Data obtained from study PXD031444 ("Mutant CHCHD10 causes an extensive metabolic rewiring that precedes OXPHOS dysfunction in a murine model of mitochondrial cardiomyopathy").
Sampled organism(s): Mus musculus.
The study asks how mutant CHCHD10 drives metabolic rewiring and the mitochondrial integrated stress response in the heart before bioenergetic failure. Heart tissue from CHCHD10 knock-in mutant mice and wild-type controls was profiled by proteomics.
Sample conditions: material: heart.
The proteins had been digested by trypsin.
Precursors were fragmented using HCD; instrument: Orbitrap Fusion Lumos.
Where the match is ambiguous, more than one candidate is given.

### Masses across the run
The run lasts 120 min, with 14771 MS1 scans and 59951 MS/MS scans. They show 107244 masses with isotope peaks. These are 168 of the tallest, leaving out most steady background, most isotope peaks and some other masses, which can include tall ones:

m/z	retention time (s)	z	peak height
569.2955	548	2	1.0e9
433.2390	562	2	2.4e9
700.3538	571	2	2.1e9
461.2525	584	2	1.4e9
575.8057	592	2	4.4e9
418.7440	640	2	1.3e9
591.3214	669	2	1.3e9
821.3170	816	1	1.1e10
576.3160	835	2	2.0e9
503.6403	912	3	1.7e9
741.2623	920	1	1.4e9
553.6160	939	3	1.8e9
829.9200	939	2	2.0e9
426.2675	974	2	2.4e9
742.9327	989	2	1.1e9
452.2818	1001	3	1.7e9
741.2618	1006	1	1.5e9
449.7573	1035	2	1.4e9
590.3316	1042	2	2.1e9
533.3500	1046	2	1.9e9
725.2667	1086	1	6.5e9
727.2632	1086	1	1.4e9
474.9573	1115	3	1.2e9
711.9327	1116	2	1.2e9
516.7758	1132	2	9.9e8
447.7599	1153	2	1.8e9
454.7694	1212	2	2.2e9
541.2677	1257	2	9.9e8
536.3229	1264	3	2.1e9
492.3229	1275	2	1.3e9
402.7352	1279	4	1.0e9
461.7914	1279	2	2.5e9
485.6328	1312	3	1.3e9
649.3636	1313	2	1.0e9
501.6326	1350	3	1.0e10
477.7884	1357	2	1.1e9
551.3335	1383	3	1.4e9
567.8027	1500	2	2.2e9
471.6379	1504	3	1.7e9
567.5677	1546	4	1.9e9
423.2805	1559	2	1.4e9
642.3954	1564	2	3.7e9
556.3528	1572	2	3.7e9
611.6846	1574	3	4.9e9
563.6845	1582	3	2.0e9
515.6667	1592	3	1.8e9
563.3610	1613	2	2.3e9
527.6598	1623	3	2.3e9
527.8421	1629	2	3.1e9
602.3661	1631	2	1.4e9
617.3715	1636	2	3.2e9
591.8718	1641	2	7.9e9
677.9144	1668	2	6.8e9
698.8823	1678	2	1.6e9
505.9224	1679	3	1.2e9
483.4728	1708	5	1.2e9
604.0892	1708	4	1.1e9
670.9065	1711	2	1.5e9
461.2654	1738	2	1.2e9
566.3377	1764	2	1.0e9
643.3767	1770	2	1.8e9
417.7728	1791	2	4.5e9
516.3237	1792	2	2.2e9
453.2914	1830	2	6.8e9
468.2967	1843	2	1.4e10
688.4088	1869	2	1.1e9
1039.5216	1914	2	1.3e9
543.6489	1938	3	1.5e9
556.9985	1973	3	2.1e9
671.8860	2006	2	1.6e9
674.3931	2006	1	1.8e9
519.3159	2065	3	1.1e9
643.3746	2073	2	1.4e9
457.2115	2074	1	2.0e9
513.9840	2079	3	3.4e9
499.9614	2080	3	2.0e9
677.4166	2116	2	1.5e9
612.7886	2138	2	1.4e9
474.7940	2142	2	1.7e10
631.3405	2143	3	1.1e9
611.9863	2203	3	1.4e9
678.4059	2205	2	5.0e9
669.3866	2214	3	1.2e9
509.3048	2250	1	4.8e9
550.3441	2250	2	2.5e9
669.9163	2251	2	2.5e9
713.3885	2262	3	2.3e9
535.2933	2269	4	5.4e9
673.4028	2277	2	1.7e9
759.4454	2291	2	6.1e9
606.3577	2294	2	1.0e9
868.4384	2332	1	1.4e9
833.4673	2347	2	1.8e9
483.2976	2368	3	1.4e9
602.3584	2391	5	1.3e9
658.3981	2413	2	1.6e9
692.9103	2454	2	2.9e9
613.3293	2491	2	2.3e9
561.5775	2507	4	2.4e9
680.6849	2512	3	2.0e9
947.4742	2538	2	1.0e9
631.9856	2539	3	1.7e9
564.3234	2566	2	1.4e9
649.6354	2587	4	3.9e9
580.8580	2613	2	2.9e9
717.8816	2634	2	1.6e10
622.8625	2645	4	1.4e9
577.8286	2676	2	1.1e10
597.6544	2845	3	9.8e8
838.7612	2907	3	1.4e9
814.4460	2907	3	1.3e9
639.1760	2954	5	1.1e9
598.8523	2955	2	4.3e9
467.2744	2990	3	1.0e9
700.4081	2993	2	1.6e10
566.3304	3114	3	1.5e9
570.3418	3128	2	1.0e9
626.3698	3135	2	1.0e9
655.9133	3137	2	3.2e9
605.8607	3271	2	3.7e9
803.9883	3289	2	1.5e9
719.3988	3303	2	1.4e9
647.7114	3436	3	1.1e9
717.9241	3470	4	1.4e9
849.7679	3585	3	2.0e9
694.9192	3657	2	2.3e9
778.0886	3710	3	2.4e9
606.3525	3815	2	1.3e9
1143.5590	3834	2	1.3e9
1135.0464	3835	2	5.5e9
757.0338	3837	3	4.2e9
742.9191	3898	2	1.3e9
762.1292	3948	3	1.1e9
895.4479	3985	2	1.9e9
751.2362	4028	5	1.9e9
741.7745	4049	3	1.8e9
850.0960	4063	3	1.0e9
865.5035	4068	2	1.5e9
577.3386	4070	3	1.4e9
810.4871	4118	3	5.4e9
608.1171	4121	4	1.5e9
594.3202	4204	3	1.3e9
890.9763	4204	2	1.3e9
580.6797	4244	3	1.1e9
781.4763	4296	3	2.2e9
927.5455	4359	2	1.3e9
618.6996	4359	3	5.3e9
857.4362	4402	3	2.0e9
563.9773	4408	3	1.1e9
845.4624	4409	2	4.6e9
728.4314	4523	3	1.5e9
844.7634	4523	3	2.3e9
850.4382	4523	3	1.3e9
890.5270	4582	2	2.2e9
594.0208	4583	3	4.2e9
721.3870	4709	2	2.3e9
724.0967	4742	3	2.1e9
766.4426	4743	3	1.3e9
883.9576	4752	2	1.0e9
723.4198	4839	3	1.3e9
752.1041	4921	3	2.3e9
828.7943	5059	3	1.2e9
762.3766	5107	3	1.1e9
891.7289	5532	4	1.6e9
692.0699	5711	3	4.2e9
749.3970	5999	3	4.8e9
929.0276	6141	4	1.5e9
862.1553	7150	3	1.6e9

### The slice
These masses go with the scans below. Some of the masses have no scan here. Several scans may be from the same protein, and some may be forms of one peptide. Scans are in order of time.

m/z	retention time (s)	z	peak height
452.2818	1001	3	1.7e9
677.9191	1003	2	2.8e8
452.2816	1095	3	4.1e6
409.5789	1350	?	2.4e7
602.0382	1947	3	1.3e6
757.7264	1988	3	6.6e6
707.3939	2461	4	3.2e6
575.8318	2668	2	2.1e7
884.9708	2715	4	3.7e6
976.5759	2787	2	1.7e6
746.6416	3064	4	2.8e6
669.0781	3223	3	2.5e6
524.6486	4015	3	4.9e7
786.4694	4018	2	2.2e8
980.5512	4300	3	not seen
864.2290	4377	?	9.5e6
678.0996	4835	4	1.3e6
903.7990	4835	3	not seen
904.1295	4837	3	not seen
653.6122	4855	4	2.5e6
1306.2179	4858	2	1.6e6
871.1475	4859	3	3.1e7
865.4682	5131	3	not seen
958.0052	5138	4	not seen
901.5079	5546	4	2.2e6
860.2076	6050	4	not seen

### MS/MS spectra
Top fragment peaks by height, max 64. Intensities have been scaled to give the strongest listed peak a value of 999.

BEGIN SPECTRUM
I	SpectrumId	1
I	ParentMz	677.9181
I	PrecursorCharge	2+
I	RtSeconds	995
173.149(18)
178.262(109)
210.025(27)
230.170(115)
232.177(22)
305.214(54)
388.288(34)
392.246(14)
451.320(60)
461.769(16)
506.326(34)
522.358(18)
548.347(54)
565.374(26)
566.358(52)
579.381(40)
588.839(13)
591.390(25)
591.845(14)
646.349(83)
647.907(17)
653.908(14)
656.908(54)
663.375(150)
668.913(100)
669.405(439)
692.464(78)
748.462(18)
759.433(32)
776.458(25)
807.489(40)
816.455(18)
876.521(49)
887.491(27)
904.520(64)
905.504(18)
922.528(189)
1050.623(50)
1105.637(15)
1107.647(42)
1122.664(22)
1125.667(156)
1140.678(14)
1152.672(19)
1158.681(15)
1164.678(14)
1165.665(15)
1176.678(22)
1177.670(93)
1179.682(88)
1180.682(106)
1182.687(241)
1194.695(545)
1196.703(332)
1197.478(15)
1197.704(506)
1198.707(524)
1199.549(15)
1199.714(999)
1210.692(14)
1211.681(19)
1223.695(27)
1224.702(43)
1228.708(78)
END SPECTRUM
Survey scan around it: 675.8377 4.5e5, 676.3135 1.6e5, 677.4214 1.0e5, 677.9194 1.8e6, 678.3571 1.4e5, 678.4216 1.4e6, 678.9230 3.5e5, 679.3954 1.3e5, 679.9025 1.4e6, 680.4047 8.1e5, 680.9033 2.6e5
Peak assignments: whole tag = 305.214, b1 = 392.246, y1 = 451.320, y2 = 522.358, b2 = 548.347, y3 = 579.381, b3-NH3 = 646.349, b3 = 663.375, precursor-H2O^2 = 668.913, precursor-NH3^2 = 669.405, y4 = 692.464, a4 = 748.462, b4-NH3 = 759.433, b4 = 776.458, y5 = 807.489, b5-NH3 = 816.455, a6 = 876.521, b6-NH3 = 887.491, b6 = 904.520
Peptide: (tmtpro)-SRDIGAK(tmtpro) [0.99]
Source protein: Myosin-6 (Myh6, Q02566) (or a close relative)

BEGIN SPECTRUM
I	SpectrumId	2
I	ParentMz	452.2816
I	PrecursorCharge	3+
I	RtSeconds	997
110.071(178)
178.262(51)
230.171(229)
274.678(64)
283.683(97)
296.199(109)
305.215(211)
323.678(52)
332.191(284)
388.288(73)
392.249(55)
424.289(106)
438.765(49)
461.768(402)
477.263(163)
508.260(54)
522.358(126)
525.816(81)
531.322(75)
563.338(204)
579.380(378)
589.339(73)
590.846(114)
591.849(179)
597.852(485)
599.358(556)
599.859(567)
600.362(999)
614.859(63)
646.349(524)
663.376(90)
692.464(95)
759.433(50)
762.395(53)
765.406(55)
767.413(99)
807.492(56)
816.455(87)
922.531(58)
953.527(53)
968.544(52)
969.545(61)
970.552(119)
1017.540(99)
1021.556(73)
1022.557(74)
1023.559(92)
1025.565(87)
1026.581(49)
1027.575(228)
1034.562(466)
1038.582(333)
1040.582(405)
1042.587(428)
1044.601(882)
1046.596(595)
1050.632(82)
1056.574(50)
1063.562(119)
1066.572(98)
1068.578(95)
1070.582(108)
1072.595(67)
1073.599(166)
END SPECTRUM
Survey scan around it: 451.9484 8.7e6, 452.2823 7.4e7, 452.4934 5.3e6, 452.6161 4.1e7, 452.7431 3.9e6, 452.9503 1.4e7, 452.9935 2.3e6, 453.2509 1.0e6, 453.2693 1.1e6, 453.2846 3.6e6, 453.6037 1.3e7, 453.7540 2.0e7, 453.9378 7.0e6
Same neutral mass as scan 1, at another charge and at about the same time. Recurring here: that scan's b1, b3, y2, y3, y4 and y5.
Peak assignments: b2^2 = 274.678, whole tag = 305.215, b3-NH3^2 = 323.678, b3^2 = 332.191, b1 = 392.249, y2 = 522.358, b2-NH3 = 531.322, y3 = 579.380, b3-NH3 = 646.349, b3 = 663.376, y4 = 692.464, b4-NH3 = 759.433, y5 = 807.492, b5-NH3 = 816.455
Peptide: (tmtpro)-SRDIGAK(tmtpro) [0.99]
Source protein: Myosin-6 (Myh6, Q02566) (or a close relative)

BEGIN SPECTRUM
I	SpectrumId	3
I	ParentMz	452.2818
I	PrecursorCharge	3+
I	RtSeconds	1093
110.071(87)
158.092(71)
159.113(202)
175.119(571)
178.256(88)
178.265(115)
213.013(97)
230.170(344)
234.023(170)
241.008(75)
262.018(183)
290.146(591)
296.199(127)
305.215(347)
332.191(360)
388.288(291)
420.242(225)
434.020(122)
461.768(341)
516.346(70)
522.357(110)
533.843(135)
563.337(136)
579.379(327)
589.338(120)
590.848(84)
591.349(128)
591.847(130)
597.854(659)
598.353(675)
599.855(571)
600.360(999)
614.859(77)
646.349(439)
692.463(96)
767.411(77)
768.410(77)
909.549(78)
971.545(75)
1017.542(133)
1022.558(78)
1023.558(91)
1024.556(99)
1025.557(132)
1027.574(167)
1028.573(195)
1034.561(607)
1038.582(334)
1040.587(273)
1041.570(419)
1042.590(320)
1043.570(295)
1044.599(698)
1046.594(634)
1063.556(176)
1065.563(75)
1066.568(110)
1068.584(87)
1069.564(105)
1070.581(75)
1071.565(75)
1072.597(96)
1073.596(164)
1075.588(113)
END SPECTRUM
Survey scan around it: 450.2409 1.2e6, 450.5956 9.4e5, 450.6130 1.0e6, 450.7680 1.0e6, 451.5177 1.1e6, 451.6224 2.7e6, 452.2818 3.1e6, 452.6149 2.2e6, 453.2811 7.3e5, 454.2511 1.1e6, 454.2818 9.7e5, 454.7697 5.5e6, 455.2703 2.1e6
The same precursor as scan 2, but 2 min later. The peaks in common include that scan's b3^2, y2, y3 and y4.
Peak assignments: whole tag = 305.215, b3^2 = 332.191, y2 = 522.357, y3 = 579.379, b3-NH3 = 646.349, y4 = 692.463
Peptide: (tmtpro)-SRDIGAK(tmtpro) [0.85]
Source protein: Myosin-6 (Myh6, Q02566) (or a close relative)

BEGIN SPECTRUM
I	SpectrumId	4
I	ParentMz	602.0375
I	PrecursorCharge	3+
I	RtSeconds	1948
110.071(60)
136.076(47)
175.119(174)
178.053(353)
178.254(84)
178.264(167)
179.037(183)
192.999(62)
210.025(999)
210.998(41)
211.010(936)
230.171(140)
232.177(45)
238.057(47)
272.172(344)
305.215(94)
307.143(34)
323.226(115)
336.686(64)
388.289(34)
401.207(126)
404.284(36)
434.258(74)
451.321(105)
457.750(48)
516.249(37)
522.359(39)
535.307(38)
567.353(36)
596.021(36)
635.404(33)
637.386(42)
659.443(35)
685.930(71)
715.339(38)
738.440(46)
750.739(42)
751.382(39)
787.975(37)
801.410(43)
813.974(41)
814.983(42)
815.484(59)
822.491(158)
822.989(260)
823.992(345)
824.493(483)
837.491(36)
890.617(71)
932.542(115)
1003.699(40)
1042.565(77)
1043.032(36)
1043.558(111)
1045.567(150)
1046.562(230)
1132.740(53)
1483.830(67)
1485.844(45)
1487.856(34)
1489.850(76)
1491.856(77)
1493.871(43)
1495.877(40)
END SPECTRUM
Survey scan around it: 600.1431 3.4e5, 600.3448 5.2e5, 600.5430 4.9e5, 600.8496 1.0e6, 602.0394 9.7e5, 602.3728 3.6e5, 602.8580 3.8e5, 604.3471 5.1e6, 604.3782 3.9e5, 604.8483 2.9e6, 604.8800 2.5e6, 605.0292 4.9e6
Peak assignments: immonium H = 110.071, y1 = 175.119, whole tag = 305.215, b3^2 = 336.686, b4^2 = 401.207, b1 = 434.258, b5^2 = 457.750, b2 = 535.307, y8^2 = 635.404, y9^2 = 685.930, b4 = 801.410, y5 = 890.617, y6 = 1003.699, y7 = 1132.740
Peptide: (tmtpro)-ETHEIVALK(tmtpro)R [0.90]
Source protein: Cyclin-dependent kinase 5 (Cdk5, P49615)

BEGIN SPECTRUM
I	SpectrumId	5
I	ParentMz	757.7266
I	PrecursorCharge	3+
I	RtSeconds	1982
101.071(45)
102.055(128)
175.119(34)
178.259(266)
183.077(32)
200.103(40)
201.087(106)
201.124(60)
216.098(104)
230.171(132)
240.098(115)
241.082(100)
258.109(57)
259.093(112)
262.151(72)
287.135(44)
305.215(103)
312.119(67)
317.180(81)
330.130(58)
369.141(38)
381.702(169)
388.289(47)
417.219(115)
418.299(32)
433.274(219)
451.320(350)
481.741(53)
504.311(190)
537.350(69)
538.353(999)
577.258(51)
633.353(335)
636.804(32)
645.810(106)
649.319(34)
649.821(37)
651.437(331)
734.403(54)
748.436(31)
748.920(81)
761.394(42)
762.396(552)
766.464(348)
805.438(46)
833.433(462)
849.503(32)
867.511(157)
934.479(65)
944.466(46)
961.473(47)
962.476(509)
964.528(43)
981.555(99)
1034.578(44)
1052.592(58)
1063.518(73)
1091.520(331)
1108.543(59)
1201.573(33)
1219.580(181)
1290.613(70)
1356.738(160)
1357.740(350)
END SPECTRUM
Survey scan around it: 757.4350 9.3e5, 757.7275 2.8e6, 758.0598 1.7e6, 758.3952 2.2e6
Peak assignments: immonium Q = 101.071, immonium E = 102.055, int. AE-H2O = 183.077, int. QA = 200.103, int. AE = 201.087, int. LS = 201.124, int. NT = 216.098, int. EQ-H2O = 240.098, int. EE-H2O = 241.082, int. EQ = 258.109, int. EE = 259.093, int. ANT = 287.135, whole tag = 305.215, int. AEE-H2O = 312.119, int. AEE = 330.130, b1 = 433.274, y1 = 451.320, b2 = 504.311, y2 = 538.353, b3 = 633.353, y3 = 651.437, a4 = 734.403, b4 = 762.396, y4 = 766.464, a5 = 805.438, b5 = 833.433, y5-H2O = 849.503, y5 = 867.511, a6 = 934.479, b6-H2O = 944.466, b6 = 962.476, y6-NH3 = 964.528, y6 = 981.555, y7-H2O = 1034.578, y7 = 1052.592, a7 = 1063.518, b7 = 1091.520, b8-H2O = 1201.573, b8 = 1219.580, b9 = 1290.613
Peptide: (tmtpro)-QAEEAEEQANTN(deam)LSK(tmtpro) [0.99]
Source protein: Myosin-6 (Myh6, Q02566) (or a close relative)

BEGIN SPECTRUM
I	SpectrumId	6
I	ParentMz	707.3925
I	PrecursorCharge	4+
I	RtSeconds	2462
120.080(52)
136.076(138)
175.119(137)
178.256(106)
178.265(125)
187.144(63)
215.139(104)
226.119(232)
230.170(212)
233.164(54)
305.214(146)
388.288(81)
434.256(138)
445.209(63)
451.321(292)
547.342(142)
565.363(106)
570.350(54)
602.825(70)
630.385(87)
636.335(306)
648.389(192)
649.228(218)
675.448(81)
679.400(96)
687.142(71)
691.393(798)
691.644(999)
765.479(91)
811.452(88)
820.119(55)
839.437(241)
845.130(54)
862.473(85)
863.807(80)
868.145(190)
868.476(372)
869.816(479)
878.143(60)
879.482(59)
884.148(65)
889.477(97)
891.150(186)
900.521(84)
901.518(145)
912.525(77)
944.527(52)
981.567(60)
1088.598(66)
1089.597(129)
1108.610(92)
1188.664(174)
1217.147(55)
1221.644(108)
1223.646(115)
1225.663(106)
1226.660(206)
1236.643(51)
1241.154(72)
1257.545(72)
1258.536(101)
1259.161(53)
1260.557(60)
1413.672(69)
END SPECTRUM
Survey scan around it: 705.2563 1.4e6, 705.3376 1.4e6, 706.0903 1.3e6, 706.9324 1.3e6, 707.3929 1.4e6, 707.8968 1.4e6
Peak assignments: immonium Y = 136.076, y1 = 175.119, whole tag = 305.214, b1 = 434.256, b2 = 547.342, b3-H2O = 630.385, b3 = 648.389, precursor-CH4SO^4 = 691.393, precursor-CH4SO^4 13C = 691.644, b4 = 811.452, y10-CH4SO^2 = 912.525, y10^2 = 944.527, b9 = 1413.672
Peptide: (tmtpro)-ELTYQTEEDK(tmtpro)K(tmtpro)NLM(ox)R [0.90]
Source protein: Myosin-6 (Myh6, Q02566)

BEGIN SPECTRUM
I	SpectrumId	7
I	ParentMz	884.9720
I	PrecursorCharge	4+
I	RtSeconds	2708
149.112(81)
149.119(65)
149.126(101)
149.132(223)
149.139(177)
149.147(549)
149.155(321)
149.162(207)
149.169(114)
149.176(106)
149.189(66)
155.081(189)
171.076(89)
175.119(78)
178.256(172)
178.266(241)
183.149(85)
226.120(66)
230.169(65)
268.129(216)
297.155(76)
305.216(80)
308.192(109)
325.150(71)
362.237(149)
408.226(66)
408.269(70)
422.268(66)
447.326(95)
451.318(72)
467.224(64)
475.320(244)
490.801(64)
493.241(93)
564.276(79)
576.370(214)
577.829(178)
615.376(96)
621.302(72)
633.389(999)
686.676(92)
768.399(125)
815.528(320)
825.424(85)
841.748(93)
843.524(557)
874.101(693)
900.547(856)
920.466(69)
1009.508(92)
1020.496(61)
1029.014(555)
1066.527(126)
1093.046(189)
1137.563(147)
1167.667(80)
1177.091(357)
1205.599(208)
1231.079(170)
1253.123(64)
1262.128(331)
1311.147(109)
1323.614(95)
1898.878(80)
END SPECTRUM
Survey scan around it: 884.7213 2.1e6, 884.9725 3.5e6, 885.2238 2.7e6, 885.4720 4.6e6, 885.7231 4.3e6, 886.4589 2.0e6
Peak assignments: int. GP = 155.081, int. P(ox)G = 171.076, y1 = 175.119, int. GPA = 226.120, int. GPP(ox) = 268.129, int. PAGA = 297.155, whole tag = 305.216, int. GPP(ox)G = 325.150, b1 = 362.237, a2 = 447.326, int. P(ox)GPAGA = 467.224, b2 = 475.320, int. PP(ox)GPAG = 493.241, b3 = 576.370, b4-H2O = 615.376, b4 = 633.389, a6 = 815.528, b6 = 843.524, b7 = 900.547, y19-NH3^2 = 1029.014, y21-NH3^2 = 1093.046, y13-H2O = 1137.563, b10 = 1167.667, y23-NH3^2 = 1177.091, y24-NH3^2 = 1205.599, y25-NH3^2 = 1262.128
Peptide: (tmtpro)-GLTGPIGPP(ox)GPAGANGEK(tmtpro)GEVGPP(ox)GPSGSTGAR [0.30]
Source protein: Collagen alpha-1(II) chain (Col2a1, P28481), if the peptide is right

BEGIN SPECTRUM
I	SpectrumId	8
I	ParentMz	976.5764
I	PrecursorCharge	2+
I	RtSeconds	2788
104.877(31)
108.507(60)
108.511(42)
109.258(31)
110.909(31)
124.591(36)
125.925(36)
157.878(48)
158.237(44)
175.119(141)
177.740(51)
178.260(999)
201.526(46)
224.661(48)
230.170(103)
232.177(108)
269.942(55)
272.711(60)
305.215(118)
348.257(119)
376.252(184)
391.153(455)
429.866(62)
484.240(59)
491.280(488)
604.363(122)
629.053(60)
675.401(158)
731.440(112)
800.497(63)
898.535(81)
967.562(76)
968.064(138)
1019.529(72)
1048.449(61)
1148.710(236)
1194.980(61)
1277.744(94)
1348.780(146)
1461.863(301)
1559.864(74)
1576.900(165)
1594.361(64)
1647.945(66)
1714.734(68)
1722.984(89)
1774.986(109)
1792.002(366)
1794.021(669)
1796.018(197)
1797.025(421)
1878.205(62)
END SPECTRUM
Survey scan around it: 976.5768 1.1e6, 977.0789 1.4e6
Peak assignments: y1 = 175.119, whole tag = 305.215, a1 = 348.257, b1 = 376.252, b2 = 491.280, b3 = 604.363, b4 = 675.401, y10^2 = 731.440, precursor-H2O^2 = 967.562, precursor-NH3^2 = 968.064, b7 = 1019.529, y7 = 1148.710, y8 = 1277.744, y9 = 1348.780, y10 = 1461.863, y11-NH3 = 1559.864, y11 = 1576.900
Peptide: (tmtpro)-ADIAESQVNK(tmtpro)LR [0.99]
Source protein: Myosin-6 (Myh6, Q02566) (or a close relative)

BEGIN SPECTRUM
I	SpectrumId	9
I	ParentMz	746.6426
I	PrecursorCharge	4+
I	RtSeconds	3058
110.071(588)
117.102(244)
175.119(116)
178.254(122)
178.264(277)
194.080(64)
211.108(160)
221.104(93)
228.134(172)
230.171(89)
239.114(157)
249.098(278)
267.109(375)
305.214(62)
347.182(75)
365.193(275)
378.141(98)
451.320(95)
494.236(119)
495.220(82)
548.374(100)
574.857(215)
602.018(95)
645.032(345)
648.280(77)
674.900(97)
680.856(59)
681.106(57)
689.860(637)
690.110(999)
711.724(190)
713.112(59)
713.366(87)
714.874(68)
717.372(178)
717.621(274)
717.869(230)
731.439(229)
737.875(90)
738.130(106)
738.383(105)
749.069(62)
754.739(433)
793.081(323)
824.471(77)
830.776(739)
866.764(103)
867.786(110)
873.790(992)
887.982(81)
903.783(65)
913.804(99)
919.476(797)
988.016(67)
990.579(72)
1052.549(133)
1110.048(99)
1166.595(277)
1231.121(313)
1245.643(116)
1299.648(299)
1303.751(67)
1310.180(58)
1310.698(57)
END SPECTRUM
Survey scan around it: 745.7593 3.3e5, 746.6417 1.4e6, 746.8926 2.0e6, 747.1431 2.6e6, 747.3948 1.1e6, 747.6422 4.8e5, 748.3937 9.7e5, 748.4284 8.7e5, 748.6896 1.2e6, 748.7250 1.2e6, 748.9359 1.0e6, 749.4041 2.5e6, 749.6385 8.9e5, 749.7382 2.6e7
Peak assignments: immonium H = 110.071, y1 = 175.119, b2-NH3 = 211.108, b2 = 228.134, int. HE-CO = 239.114, int. HE-H2O = 249.098, int. HE = 267.109, whole tag = 305.214, b3-H2O = 347.182, b3 = 365.193, b4 = 494.236, int. HELD = 495.220, y7^2 = 574.857, y13^3 = 602.018, y14^3 = 645.032, y9^2 = 674.900, y21^4 = 689.860, y21^4 13C = 690.110, y16^3 = 711.724, y10^2 = 731.439, y17^3 = 754.739, y18^3 = 793.081, y12^2 = 824.471, y19^3 = 830.776, y20^3 = 873.790, y21^3 = 919.476, y20^2 = 1310.180
Peptide: VQHELDEAEERADIAESQVNK(tmtpro)LR [0.99]
Source protein: Myosin-6 (Myh6, Q02566) (or a close relative)

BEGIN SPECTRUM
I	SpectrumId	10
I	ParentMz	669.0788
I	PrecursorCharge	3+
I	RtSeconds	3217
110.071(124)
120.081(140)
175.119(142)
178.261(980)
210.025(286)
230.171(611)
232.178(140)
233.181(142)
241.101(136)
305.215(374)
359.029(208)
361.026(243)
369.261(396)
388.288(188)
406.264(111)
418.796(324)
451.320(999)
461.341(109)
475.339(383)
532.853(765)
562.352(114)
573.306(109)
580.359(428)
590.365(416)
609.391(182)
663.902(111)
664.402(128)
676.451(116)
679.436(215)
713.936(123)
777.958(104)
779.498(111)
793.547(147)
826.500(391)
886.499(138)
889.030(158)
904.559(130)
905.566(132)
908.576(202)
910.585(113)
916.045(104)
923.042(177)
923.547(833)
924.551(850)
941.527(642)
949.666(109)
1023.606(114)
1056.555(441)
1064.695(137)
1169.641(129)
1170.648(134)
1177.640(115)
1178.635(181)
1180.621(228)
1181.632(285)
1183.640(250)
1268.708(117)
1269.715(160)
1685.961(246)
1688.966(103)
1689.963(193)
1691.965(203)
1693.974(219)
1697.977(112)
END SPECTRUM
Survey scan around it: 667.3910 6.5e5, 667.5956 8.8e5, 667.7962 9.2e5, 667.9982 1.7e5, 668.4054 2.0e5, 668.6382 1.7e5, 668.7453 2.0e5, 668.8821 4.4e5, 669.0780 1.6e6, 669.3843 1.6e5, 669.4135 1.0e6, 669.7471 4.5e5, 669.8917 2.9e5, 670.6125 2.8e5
Peak assignments: immonium F = 120.081, whole tag = 305.215, b1^2 = 369.261, b2^2 = 418.796, y1 = 451.320, b3^2 = 475.339, b4^2 = 532.853, y2-H2O = 562.352, y2 = 580.359, b5^2 = 590.365, b6^2 = 663.902, b6^2 13C = 664.402, y3 = 679.436, b8^2 = 777.958, y4 = 826.500, y5 = 941.527, b3 = 949.666, y6 = 1056.555, b4 = 1064.695, y7 = 1169.641, y7 13C = 1170.648, y8 = 1268.708, y8 13C = 1269.715
Peptide: (tmtpro)-K(tmtpro)VIN(deam)DFVEK(tmtpro) [0.99]
Source protein: Alpha-1-antitrypsin 1-2 (Serpina1b, P22599) (or a close relative)

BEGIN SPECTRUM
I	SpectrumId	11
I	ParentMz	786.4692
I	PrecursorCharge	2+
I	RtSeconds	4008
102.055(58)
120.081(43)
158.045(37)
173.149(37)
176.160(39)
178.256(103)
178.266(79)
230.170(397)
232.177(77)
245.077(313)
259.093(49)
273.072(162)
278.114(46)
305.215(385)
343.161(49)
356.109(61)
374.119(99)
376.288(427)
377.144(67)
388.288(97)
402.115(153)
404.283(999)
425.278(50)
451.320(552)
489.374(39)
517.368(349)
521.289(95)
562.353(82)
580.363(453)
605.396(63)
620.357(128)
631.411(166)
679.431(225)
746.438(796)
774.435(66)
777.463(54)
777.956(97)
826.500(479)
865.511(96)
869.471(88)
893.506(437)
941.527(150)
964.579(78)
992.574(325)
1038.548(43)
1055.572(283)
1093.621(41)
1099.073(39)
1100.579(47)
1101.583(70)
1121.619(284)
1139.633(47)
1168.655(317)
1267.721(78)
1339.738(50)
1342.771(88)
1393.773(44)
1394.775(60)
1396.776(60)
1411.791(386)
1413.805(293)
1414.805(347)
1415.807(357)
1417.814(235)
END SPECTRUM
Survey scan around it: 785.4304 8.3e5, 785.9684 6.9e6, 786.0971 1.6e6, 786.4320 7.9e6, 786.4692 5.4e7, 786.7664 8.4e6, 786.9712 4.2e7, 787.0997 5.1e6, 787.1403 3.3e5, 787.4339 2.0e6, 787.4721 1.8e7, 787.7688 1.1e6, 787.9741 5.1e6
Against scan 10, this peptide measures about 433.29 Da lighter. Recurring here: that scan's y1, y2, y3, y4 and y5. Moved by the same mass: scan 10's b4 to 631.411 (b3 here).
Peak assignments: immonium E = 102.055, immonium F = 120.081, whole tag = 305.215, int. IND = 343.161, a1 = 376.288, int. NDF = 377.144, b1 = 404.283, y1 = 451.320, a2 = 489.374, b2 = 517.368, y2-H2O = 562.353, y2 = 580.363, b3 = 631.411, y3 = 679.431, b4 = 746.438, precursor-H2O^2 = 777.463, precursor-NH3^2 = 777.956, y4 = 826.500, a5 = 865.511, b5 = 893.506, y5 = 941.527, a6 = 964.579, b6 = 992.574, y6-NH3 = 1038.548, y6 = 1055.572, a7 = 1093.621, b7 = 1121.619, y7 = 1168.655
Peptide: (tmtpro)-VINDFVEK(tmtpro) [0.99]
Source protein: Alpha-1-antitrypsin 1-2 (Serpina1b, P22599) (or a close relative)

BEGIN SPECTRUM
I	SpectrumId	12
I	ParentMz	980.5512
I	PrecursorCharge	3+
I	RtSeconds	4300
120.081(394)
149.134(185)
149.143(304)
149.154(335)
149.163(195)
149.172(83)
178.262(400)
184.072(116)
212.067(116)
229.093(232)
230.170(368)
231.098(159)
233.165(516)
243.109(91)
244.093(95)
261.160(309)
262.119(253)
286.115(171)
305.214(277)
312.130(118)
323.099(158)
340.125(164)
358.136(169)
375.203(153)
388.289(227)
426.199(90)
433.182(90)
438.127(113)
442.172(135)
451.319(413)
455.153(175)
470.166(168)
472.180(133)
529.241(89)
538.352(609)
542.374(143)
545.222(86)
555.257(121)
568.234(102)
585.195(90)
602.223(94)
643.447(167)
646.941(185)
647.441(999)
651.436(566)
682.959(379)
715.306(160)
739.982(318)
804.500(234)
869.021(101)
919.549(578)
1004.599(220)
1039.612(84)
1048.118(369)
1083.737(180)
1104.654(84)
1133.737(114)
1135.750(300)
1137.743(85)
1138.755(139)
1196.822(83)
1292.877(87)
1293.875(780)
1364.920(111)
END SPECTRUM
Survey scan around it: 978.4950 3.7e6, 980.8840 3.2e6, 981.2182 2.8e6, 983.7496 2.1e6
Peak assignments: immonium F = 120.081, int. NN = 229.093, int. TE = 231.098, a2 = 233.165, int. NGA = 243.109, int. EN = 244.093, b2 = 261.160, int. FN = 262.119, int. NNG = 286.115, whole tag = 305.214, int. NGAD = 358.136, b3 = 375.203, int. FNNG = 433.182, y1 = 451.319, b5-NH3 = 529.241, y2 = 538.352, y4^2 = 542.374, int. PLK(tmtpro) = 643.447, y6^2 = 647.441, y3 = 651.436, y7^2 = 682.959, b7-NH3 = 715.306, y8^2 = 739.982, y9^2 = 804.500, y10^2 = 869.021, y11^2 = 919.549, y13^2 = 1004.599, y14-NH3^2 = 1039.612, y14^2 = 1048.118, y4 = 1083.737, y15^2 = 1104.654, y5 = 1196.822, y6 = 1293.875, y7 = 1364.920
Peptide: IFNNGADLSGITEENAPLK(tmtpro)LSK(tmtpro) [0.99]
Source protein: Alpha-1-antitrypsin 1-2 (Serpina1b, P22599) (or a close relative)

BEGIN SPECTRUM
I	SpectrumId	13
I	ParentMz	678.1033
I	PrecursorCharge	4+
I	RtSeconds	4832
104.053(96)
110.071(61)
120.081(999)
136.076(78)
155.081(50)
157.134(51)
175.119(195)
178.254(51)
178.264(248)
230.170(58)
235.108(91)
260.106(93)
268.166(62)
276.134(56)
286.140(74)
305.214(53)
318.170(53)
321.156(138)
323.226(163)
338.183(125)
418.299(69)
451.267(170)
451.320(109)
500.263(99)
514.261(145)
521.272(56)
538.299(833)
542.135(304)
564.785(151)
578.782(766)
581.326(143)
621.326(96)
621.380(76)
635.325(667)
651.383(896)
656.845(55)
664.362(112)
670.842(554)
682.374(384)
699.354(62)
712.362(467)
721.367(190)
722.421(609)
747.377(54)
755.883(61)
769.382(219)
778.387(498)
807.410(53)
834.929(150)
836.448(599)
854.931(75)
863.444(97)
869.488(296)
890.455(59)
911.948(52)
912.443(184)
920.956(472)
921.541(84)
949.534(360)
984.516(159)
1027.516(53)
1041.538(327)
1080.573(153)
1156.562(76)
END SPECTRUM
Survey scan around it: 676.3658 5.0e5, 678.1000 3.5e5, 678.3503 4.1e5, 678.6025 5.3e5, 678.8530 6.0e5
Peak assignments: immonium H = 110.071, immonium F = 120.081, immonium Y = 136.076, y1 = 175.119, int. LGD = 286.140, whole tag = 305.214, y2-NH3 = 321.156, y2 = 338.183, y3 = 451.267, b7^2 = 514.261, y9^2 = 521.272, y4 = 538.299, b8^2 = 578.782, y5 = 651.383, b10^2 = 670.842, b11-H2O^2 = 712.362, b11^2 = 721.367, y6 = 722.421, b12-H2O^2 = 769.382, b12^2 = 778.387, b13^2 = 834.929, b14-NH3^2 = 854.931, b14^2 = 863.444, y7 = 869.488, b6 = 890.455, b15-H2O^2 = 911.948, b15-NH3^2 = 912.443, b15^2 = 920.956, y8 = 984.516, b7 = 1027.516, y9 = 1041.538, b8 = 1156.562
Peptide: (tmtpro)-DQSPASHEIATNLGDFAISLYR [0.99]
Source protein: Alpha-1-antitrypsin 1-2 (Serpina1b, P22599) (or a close relative)

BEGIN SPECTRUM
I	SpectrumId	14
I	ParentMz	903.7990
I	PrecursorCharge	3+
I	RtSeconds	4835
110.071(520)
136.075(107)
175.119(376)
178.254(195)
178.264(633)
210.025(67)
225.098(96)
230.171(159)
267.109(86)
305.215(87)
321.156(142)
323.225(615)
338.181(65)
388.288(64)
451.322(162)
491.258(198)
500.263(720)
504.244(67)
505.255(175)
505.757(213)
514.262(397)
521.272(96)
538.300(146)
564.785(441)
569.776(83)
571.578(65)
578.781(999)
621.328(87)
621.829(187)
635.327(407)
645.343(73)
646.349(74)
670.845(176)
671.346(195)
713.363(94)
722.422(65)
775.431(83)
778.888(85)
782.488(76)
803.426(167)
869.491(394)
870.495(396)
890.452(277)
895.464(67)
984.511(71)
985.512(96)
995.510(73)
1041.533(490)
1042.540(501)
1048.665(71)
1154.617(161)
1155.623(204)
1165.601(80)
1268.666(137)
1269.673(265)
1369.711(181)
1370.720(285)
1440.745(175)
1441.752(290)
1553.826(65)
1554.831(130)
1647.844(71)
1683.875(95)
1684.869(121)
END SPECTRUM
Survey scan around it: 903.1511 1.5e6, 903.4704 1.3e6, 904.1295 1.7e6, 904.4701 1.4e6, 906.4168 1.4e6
The same neutral mass as scan 13, in a different charge state and at about the same time. Shared peaks include scan 13's y1, y2, y4, y6, y7, y8, y9 and y9^2.
Peak assignments: immonium H = 110.071, immonium Y = 136.075, y1 = 175.119, int. SH = 225.098, int. HE = 267.109, whole tag = 305.215, y2-NH3 = 321.156, y2 = 338.181, b7-H2O^2 = 505.255, b7-NH3^2 = 505.757, b7^2 = 514.262, y9^2 = 521.272, y4 = 538.300, b8-H2O^2 = 569.776, b8^2 = 578.781, b3 = 635.327, b10^2 = 670.845, b10^2 13C = 671.346, y6 = 722.422, a5 = 775.431, b5 = 803.426, y7 = 869.491, y7 13C = 870.495, b6 = 890.452, y8 = 984.511, y9 = 1041.533, y9 13C = 1042.540, y10 = 1154.617, y10 13C = 1155.623, y11 = 1268.666, y12 = 1369.711, y12 13C = 1370.720, y13 = 1440.745, b11 = 1441.752, y14 = 1553.826
Peptide: (tmtpro)-DQSPASHEIATNLGDFAISLYR [0.99]
Source protein: Alpha-1-antitrypsin 1-2 (Serpina1b, P22599) (or a close relative)

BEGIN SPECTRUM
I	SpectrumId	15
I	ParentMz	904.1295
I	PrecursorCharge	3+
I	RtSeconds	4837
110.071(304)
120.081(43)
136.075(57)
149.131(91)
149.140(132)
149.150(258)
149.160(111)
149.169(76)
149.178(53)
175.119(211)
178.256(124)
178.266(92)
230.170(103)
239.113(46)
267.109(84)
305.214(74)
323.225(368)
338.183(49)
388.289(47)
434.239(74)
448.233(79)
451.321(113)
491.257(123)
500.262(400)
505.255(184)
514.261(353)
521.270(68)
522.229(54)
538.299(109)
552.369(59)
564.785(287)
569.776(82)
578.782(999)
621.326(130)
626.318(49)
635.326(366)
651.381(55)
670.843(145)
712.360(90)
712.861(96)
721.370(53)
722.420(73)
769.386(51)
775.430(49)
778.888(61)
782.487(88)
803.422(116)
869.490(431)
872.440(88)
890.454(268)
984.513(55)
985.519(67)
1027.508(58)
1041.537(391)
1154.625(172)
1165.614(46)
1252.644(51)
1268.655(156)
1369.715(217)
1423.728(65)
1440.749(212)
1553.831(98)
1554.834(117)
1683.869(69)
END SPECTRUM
Peak assignments: immonium H = 110.071, immonium F = 120.081, immonium Y = 136.075, y1 = 175.119, int. HE-CO = 239.113, int. HE = 267.109, whole tag = 305.214, y2 = 338.183, y3-NH3 = 434.239, b7-H2O^2 = 505.255, b7^2 = 514.261, y9^2 = 521.270, int. PASHE = 522.229, y4 = 538.299, b8-H2O^2 = 569.776, b8^2 = 578.782, b9-H2O^2 = 626.318, b3 = 635.326, y5 = 651.381, b10^2 = 670.843, b11-H2O^2 = 712.360, b11-H2O^2 13C = 712.861, b11^2 = 721.370, y6 = 722.420, b12-H2O^2 = 769.386, a5 = 775.430, b5 = 803.422, y7 = 869.490, b6-H2O = 872.440, b6 = 890.454, y8 = 984.513, y8 13C = 985.519, b7 = 1027.508, y9 = 1041.537, y10 = 1154.625, y11 = 1268.655, y12 = 1369.715, b11-H2O = 1423.728, y13 = 1440.749, y14 = 1553.831, y14 13C = 1554.834
Peptide: (tmtpro)-DQSPASHEIATNLGDFAISLYR as its M+1 isotope [0.90]
Source protein: Alpha-1-antitrypsin 1-2 (Serpina1b, P22599) (or a close relative)

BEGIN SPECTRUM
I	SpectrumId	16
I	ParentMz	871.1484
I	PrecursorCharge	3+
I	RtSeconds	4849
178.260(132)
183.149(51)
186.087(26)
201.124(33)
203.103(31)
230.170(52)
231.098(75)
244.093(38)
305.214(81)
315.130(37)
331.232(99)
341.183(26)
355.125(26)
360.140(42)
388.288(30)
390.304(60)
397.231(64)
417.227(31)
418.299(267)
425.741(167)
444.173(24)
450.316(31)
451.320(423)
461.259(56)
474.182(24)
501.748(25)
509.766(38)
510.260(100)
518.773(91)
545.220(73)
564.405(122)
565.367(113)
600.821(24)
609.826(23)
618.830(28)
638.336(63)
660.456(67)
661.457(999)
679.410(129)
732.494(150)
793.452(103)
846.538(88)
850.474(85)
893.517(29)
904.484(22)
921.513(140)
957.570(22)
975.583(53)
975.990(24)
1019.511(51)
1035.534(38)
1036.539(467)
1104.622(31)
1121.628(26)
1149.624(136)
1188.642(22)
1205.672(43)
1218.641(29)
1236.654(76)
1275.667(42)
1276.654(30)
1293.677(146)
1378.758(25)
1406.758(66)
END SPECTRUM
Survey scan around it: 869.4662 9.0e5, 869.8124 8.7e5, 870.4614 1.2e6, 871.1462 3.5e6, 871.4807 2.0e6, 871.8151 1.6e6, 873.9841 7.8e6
Peak assignments: int. NA = 186.087, int. LS = 201.124, int. TE-CO = 203.103, int. TE = 231.098, int. EN = 244.093, whole tag = 305.214, int. ENA = 315.130, y3^2 = 331.232, int. TEE = 360.140, a1 = 390.304, b1 = 418.299, int. EENA = 444.173, y1 = 451.320, int. TEEN = 474.182, y2 = 564.405, b2 = 565.367, y3 = 661.457, b3 = 679.410, y4 = 732.494, b4 = 793.452, y5 = 846.538, b5 = 850.474, a6 = 893.517, b6-NH3 = 904.484, b6 = 921.513, y6-H2O = 957.570, y6 = 975.583, b7-NH3 = 1019.511, b7 = 1036.539, y7 = 1104.622, a8 = 1121.628, b8 = 1149.624, y8-NH3 = 1188.642, y8 = 1205.672, b9-H2O = 1218.641, b9 = 1236.654, b10-H2O = 1275.667, b10-NH3 = 1276.654, b10 = 1293.677, a11 = 1378.758, b11 = 1406.758
Peptide: (tmtpro)-IFNNGADLSGITEENAPLK(tmtpro) [0.99]
Source protein: Alpha-1-antitrypsin 1-2 (Serpina1b, P22599) (or a close relative)

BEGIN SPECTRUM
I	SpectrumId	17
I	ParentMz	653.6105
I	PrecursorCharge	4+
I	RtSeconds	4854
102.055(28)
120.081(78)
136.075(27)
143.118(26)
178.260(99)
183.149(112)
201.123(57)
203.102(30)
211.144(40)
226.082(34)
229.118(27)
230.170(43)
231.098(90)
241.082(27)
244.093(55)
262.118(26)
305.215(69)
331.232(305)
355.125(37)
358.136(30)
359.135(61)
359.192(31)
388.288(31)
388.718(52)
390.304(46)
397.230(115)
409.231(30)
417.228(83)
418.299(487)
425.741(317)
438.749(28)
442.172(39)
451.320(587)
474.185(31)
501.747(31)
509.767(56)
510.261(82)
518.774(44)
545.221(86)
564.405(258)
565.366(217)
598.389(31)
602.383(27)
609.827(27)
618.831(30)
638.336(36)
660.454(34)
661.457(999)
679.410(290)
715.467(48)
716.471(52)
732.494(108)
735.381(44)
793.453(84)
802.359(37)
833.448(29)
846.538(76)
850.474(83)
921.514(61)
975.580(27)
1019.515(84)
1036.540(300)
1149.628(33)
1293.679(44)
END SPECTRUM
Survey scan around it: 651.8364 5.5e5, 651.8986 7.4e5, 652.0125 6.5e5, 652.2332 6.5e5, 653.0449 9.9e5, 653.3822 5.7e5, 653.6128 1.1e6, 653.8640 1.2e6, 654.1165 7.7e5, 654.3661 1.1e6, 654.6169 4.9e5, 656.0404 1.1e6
Same neutral mass as scan 16, in a different charge state and at about the same time. Recurring here: scan 16's b10, y1, y2, y3, y3^2, y4, y5 and y6.
Peak assignments: immonium E = 102.055, immonium F = 120.081, int. PL-CO = 183.149, int. LS = 201.123, int. TE-CO = 203.102, int. PL = 211.144, int. EN-H2O = 226.082, int. DL = 229.118, int. TE = 231.098, int. EN = 244.093, int. FN = 262.118, whole tag = 305.215, y3^2 = 331.232, int. NGAD = 358.136, int. SGIT = 359.192, a1 = 390.304, b1 = 418.299, y1 = 451.320, int. TEEN = 474.185, y2 = 564.405, b2 = 565.366, y3 = 661.457, b3 = 679.410, y4-NH3 = 715.467, y4 = 732.494, b4 = 793.453, b5-NH3 = 833.448, y5 = 846.538, b5 = 850.474, b6 = 921.514, y6 = 975.580, b7-NH3 = 1019.515, b7 = 1036.540, b8 = 1149.628, b10 = 1293.679
Peptide: (tmtpro)-IFNNGADLSGITEENAPLK(tmtpro) [0.99]
Source protein: Alpha-1-antitrypsin 1-2 (Serpina1b, P22599) (or a close relative)

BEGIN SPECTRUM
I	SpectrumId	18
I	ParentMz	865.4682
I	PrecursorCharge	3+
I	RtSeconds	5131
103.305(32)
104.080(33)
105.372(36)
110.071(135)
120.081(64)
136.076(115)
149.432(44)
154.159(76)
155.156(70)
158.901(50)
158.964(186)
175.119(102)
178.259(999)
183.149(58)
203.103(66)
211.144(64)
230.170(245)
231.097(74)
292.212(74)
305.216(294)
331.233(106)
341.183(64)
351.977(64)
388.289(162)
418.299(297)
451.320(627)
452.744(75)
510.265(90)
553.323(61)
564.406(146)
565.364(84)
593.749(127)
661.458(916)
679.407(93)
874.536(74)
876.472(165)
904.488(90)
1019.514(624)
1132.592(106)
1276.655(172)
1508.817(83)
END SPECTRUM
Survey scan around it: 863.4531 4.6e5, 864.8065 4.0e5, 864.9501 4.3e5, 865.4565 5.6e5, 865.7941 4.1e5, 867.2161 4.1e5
Against scan 17, this peptide measures about 17.03 Da lighter. The peaks in common include scan 17's b1, b2, b3, y1, y2, y3 and y3^2. Moved by the same mass: scan 17's b6 to 904.488, b7 to 1019.514, b8 to 1132.592, b10 to 1276.655.
Peak assignments: immonium F = 120.081, int. PL-CO = 183.149, int. TE-CO = 203.103, int. PL = 211.144, int. TE = 231.097, whole tag = 305.216, y3^2 = 331.233, b1 = 418.299, y1 = 451.320, y2 = 564.406, b2 = 565.364, y3 = 661.458, b3 = 679.407, b6 = 904.488, b7 = 1019.514, b8 = 1132.592, b10 = 1276.655
Peptide: (tmtpro)-IFNN(-nh3)GADLSGITEENAPLK(tmtpro) [0.70]
Source protein: Alpha-1-antitrypsin 1-2 (Serpina1b, P22599) (or a close relative), if the peptide is right

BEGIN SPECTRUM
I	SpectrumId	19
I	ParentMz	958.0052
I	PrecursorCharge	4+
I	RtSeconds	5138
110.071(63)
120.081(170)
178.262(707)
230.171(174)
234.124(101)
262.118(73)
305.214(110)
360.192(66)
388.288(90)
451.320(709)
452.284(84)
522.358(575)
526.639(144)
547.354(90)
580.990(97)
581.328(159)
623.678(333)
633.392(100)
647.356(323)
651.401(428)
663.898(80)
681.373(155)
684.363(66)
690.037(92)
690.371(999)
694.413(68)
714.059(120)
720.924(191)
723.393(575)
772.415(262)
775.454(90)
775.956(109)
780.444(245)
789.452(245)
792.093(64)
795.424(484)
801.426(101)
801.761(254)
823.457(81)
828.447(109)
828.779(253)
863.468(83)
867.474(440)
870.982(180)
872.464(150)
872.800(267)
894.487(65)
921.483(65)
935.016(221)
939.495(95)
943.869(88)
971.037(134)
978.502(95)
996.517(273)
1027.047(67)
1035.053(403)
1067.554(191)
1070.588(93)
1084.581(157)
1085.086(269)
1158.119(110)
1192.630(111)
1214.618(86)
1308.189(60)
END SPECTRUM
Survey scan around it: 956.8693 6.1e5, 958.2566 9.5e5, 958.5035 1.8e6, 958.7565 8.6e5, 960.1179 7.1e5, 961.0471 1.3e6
Peak assignments: immonium H = 110.071, immonium F = 120.081, int. NF-CO = 234.124, int. NF = 262.118, whole tag = 305.214, y1 = 451.320, b1 = 452.284, y2 = 522.358, b8^3 = 526.639, b2-H2O = 547.354, b9^3 = 580.990, b9^3 13C = 581.328, b10^3 = 623.678, y3-H2O = 633.392, b11^3 = 647.356, y3 = 651.401, b6^2 = 663.898, b12^3 = 690.371, b3 = 694.413, b7^2 = 720.924, b13^3 = 723.393, b14^3 = 772.415, y4 = 780.444, b8^2 = 789.452, b15^3 = 801.426, b15^3 13C = 801.761, b4 = 823.457, y5 = 867.474, b9^2 = 870.982, b17^3 = 872.464, b17^3 13C = 872.800, b5 = 894.487, b18^3 = 921.483, b10^2 = 935.016, y6-H2O = 978.502, y6 = 996.517, b12^2 = 1035.053, y7 = 1067.554, b13^2 = 1084.581, b13^2 13C = 1085.086, b14^2 = 1158.119, b15-H2O^2 = 1192.630, y8 = 1214.618, b17^2 = 1308.189
Peptide: (tmtpro)-FLEEAK(tmtpro)NHYQAEVFSVNFAESEEAK(tmtpro) [0.98]
Source protein: Alpha-1-antitrypsin 1-2 (Serpina1b, P22599) (or a close relative)

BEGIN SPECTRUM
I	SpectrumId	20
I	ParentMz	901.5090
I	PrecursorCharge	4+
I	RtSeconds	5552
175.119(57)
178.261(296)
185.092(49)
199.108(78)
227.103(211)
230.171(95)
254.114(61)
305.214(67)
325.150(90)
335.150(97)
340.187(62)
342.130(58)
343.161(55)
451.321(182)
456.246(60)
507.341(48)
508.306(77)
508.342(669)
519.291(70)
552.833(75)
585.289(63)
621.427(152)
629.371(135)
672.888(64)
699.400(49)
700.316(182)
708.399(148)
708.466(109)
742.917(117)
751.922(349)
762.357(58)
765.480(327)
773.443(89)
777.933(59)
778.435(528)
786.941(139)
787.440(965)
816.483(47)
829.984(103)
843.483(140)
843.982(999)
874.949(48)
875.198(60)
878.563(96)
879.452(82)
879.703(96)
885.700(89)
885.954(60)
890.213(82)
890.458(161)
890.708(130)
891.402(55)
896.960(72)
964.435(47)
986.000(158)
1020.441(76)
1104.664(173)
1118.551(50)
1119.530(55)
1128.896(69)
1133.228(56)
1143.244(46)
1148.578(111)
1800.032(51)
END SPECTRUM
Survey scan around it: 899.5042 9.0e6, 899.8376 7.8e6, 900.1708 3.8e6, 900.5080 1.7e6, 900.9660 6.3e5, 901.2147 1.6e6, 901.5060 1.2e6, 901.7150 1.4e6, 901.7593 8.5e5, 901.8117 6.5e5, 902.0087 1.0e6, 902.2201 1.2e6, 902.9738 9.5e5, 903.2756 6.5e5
Peak assignments: int. PS = 185.092, int. PE-CO = 199.108, int. PE = 227.103, whole tag = 305.214, int. PEL = 340.187, int. EDP = 342.130, int. PSSA = 343.161, y1 = 451.321, int. PSSAL = 456.246, b3^2 = 508.306, y2 = 508.342, y8^2 = 552.833, int. PSSALE = 585.289, y3 = 621.427, b5^2 = 629.371, b6^2 = 672.888, b7-H2O^2 = 699.400, b7^2 = 708.399, b8-H2O^2 = 742.917, b8^2 = 751.922, y5 = 765.480, b9-H2O^2 = 778.435, b9^2 = 787.440, b10^2 = 843.982, y6 = 878.563, y8 = 1104.664, b11 = 1800.032
Peptide: (tmtpro)-K(tmtpro)YDLESASAILPSSALEDPELGSLGK(tmtpro) [0.99]
Source protein: Rab11 family-interacting protein 5 (Rab11fip5, Q6ZQ33)

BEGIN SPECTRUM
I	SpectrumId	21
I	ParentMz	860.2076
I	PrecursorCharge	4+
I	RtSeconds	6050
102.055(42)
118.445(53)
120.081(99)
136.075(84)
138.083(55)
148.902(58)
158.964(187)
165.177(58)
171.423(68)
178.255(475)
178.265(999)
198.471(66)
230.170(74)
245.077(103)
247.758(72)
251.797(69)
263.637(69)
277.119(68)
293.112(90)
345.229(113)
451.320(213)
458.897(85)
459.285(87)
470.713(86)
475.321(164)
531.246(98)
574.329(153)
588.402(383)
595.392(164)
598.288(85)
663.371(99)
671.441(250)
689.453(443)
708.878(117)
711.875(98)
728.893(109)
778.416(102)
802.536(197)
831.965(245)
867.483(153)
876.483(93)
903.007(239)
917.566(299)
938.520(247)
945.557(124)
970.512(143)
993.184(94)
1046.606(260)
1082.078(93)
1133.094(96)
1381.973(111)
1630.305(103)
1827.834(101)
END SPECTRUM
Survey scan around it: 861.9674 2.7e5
Peak assignments: immonium E = 102.055, immonium F = 120.081, b2 = 475.321, b3 = 588.402, y5 = 595.392, b4-H2O = 671.441, b4 = 689.453, b5 = 802.536, b6 = 917.566, b7 = 1046.606
Peptide: (tmtpro)-AVLTIDETGTEAAAATVFEAVPM(ox)SM(ox)PPILR [0.60]
Source protein: Alpha-1-antitrypsin 1-2 (Serpina1b, P22599), if the peptide is right

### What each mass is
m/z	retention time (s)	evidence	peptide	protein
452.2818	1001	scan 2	(tmtpro)-SRDIGAK(tmtpro)	Myh6 (or a close relative)
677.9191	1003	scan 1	(tmtpro)-SRDIGAK(tmtpro)	Myh6 (or a close relative)
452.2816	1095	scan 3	(tmtpro)-SRDIGAK(tmtpro)	Myh6 (or a close relative)
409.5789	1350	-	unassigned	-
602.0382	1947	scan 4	(tmtpro)-ETHEIVALK(tmtpro)R	Cdk5
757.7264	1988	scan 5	(tmtpro)-QAEEAEEQANTN(deam)LSK(tmtpro)	Myh6 (or a close relative)
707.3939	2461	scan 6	(tmtpro)-ELTYQTEEDK(tmtpro)K(tmtpro)NLM(ox)R	Myh6
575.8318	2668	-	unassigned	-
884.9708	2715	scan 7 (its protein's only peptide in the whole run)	(tmtpro)-GLTGPIGPP(ox)GPAGANGEK(tmtpro)GEVGPP(ox)GPSGSTGAR (only a guess)	Col2a1, if the peptide is right (rests on one peptide)
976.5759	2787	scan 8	(tmtpro)-ADIAESQVNK(tmtpro)LR	Myh6 (or a close relative)
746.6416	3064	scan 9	VQHELDEAEERADIAESQVNK(tmtpro)LR	Myh6 (or a close relative)
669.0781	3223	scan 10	(tmtpro)-K(tmtpro)VIN(deam)DFVEK(tmtpro)	Serpina1b (or a close relative)
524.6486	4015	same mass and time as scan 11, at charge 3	(tmtpro)-VINDFVEK(tmtpro)	Serpina1b (or a close relative)
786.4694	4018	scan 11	(tmtpro)-VINDFVEK(tmtpro)	Serpina1b (or a close relative)
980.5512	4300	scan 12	IFNNGADLSGITEENAPLK(tmtpro)LSK(tmtpro)	Serpina1b (or a close relative)
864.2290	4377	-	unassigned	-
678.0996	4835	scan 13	(tmtpro)-DQSPASHEIATNLGDFAISLYR	Serpina1b (or a close relative)
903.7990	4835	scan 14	(tmtpro)-DQSPASHEIATNLGDFAISLYR	Serpina1b (or a close relative)
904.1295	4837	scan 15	(tmtpro)-DQSPASHEIATNLGDFAISLYR as its M+1 isotope	Serpina1b (or a close relative)
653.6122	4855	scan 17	(tmtpro)-IFNNGADLSGITEENAPLK(tmtpro)	Serpina1b (or a close relative)
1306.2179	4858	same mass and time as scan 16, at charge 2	(tmtpro)-IFNNGADLSGITEENAPLK(tmtpro)	Serpina1b (or a close relative)
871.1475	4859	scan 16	(tmtpro)-IFNNGADLSGITEENAPLK(tmtpro)	Serpina1b (or a close relative)
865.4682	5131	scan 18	(tmtpro)-IFNN(-nh3)GADLSGITEENAPLK(tmtpro) (uncertain)	Serpina1b (or a close relative), if the peptide is right
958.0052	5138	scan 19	(tmtpro)-FLEEAK(tmtpro)NHYQAEVFSVNFAESEEAK(tmtpro)	Serpina1b (or a close relative)
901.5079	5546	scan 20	(tmtpro)-K(tmtpro)YDLESASAILPSSALEDPELGSLGK(tmtpro)	Rab11fip5
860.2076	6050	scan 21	(tmtpro)-AVLTIDETGTEAAAATVFEAVPM(ox)SM(ox)PPILR (uncertain)	Serpina1b, if the peptide is right

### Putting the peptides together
- Scans 1, 2, 3, 5, 6, 8 and 9: 5 peptides of Myosin-6 (Myh6, Q02566). These scans cover residues 1851-1865, 1883-1897, 1901-1923 and 1926-1932 of its 1938 residues. 4 of the peptides could also come from a close relative.
- Scans 10, 11, 12, 13, 14, 15, 16, 17 and 19: 6 peptides of Alpha-1-antitrypsin 1-2 (Serpina1b, P22599). These scans cover residues 36-57, 148-181 and 329-350 of its 413 residues. Each could also come from a close relative. Scans 18 and 21 may belong here too.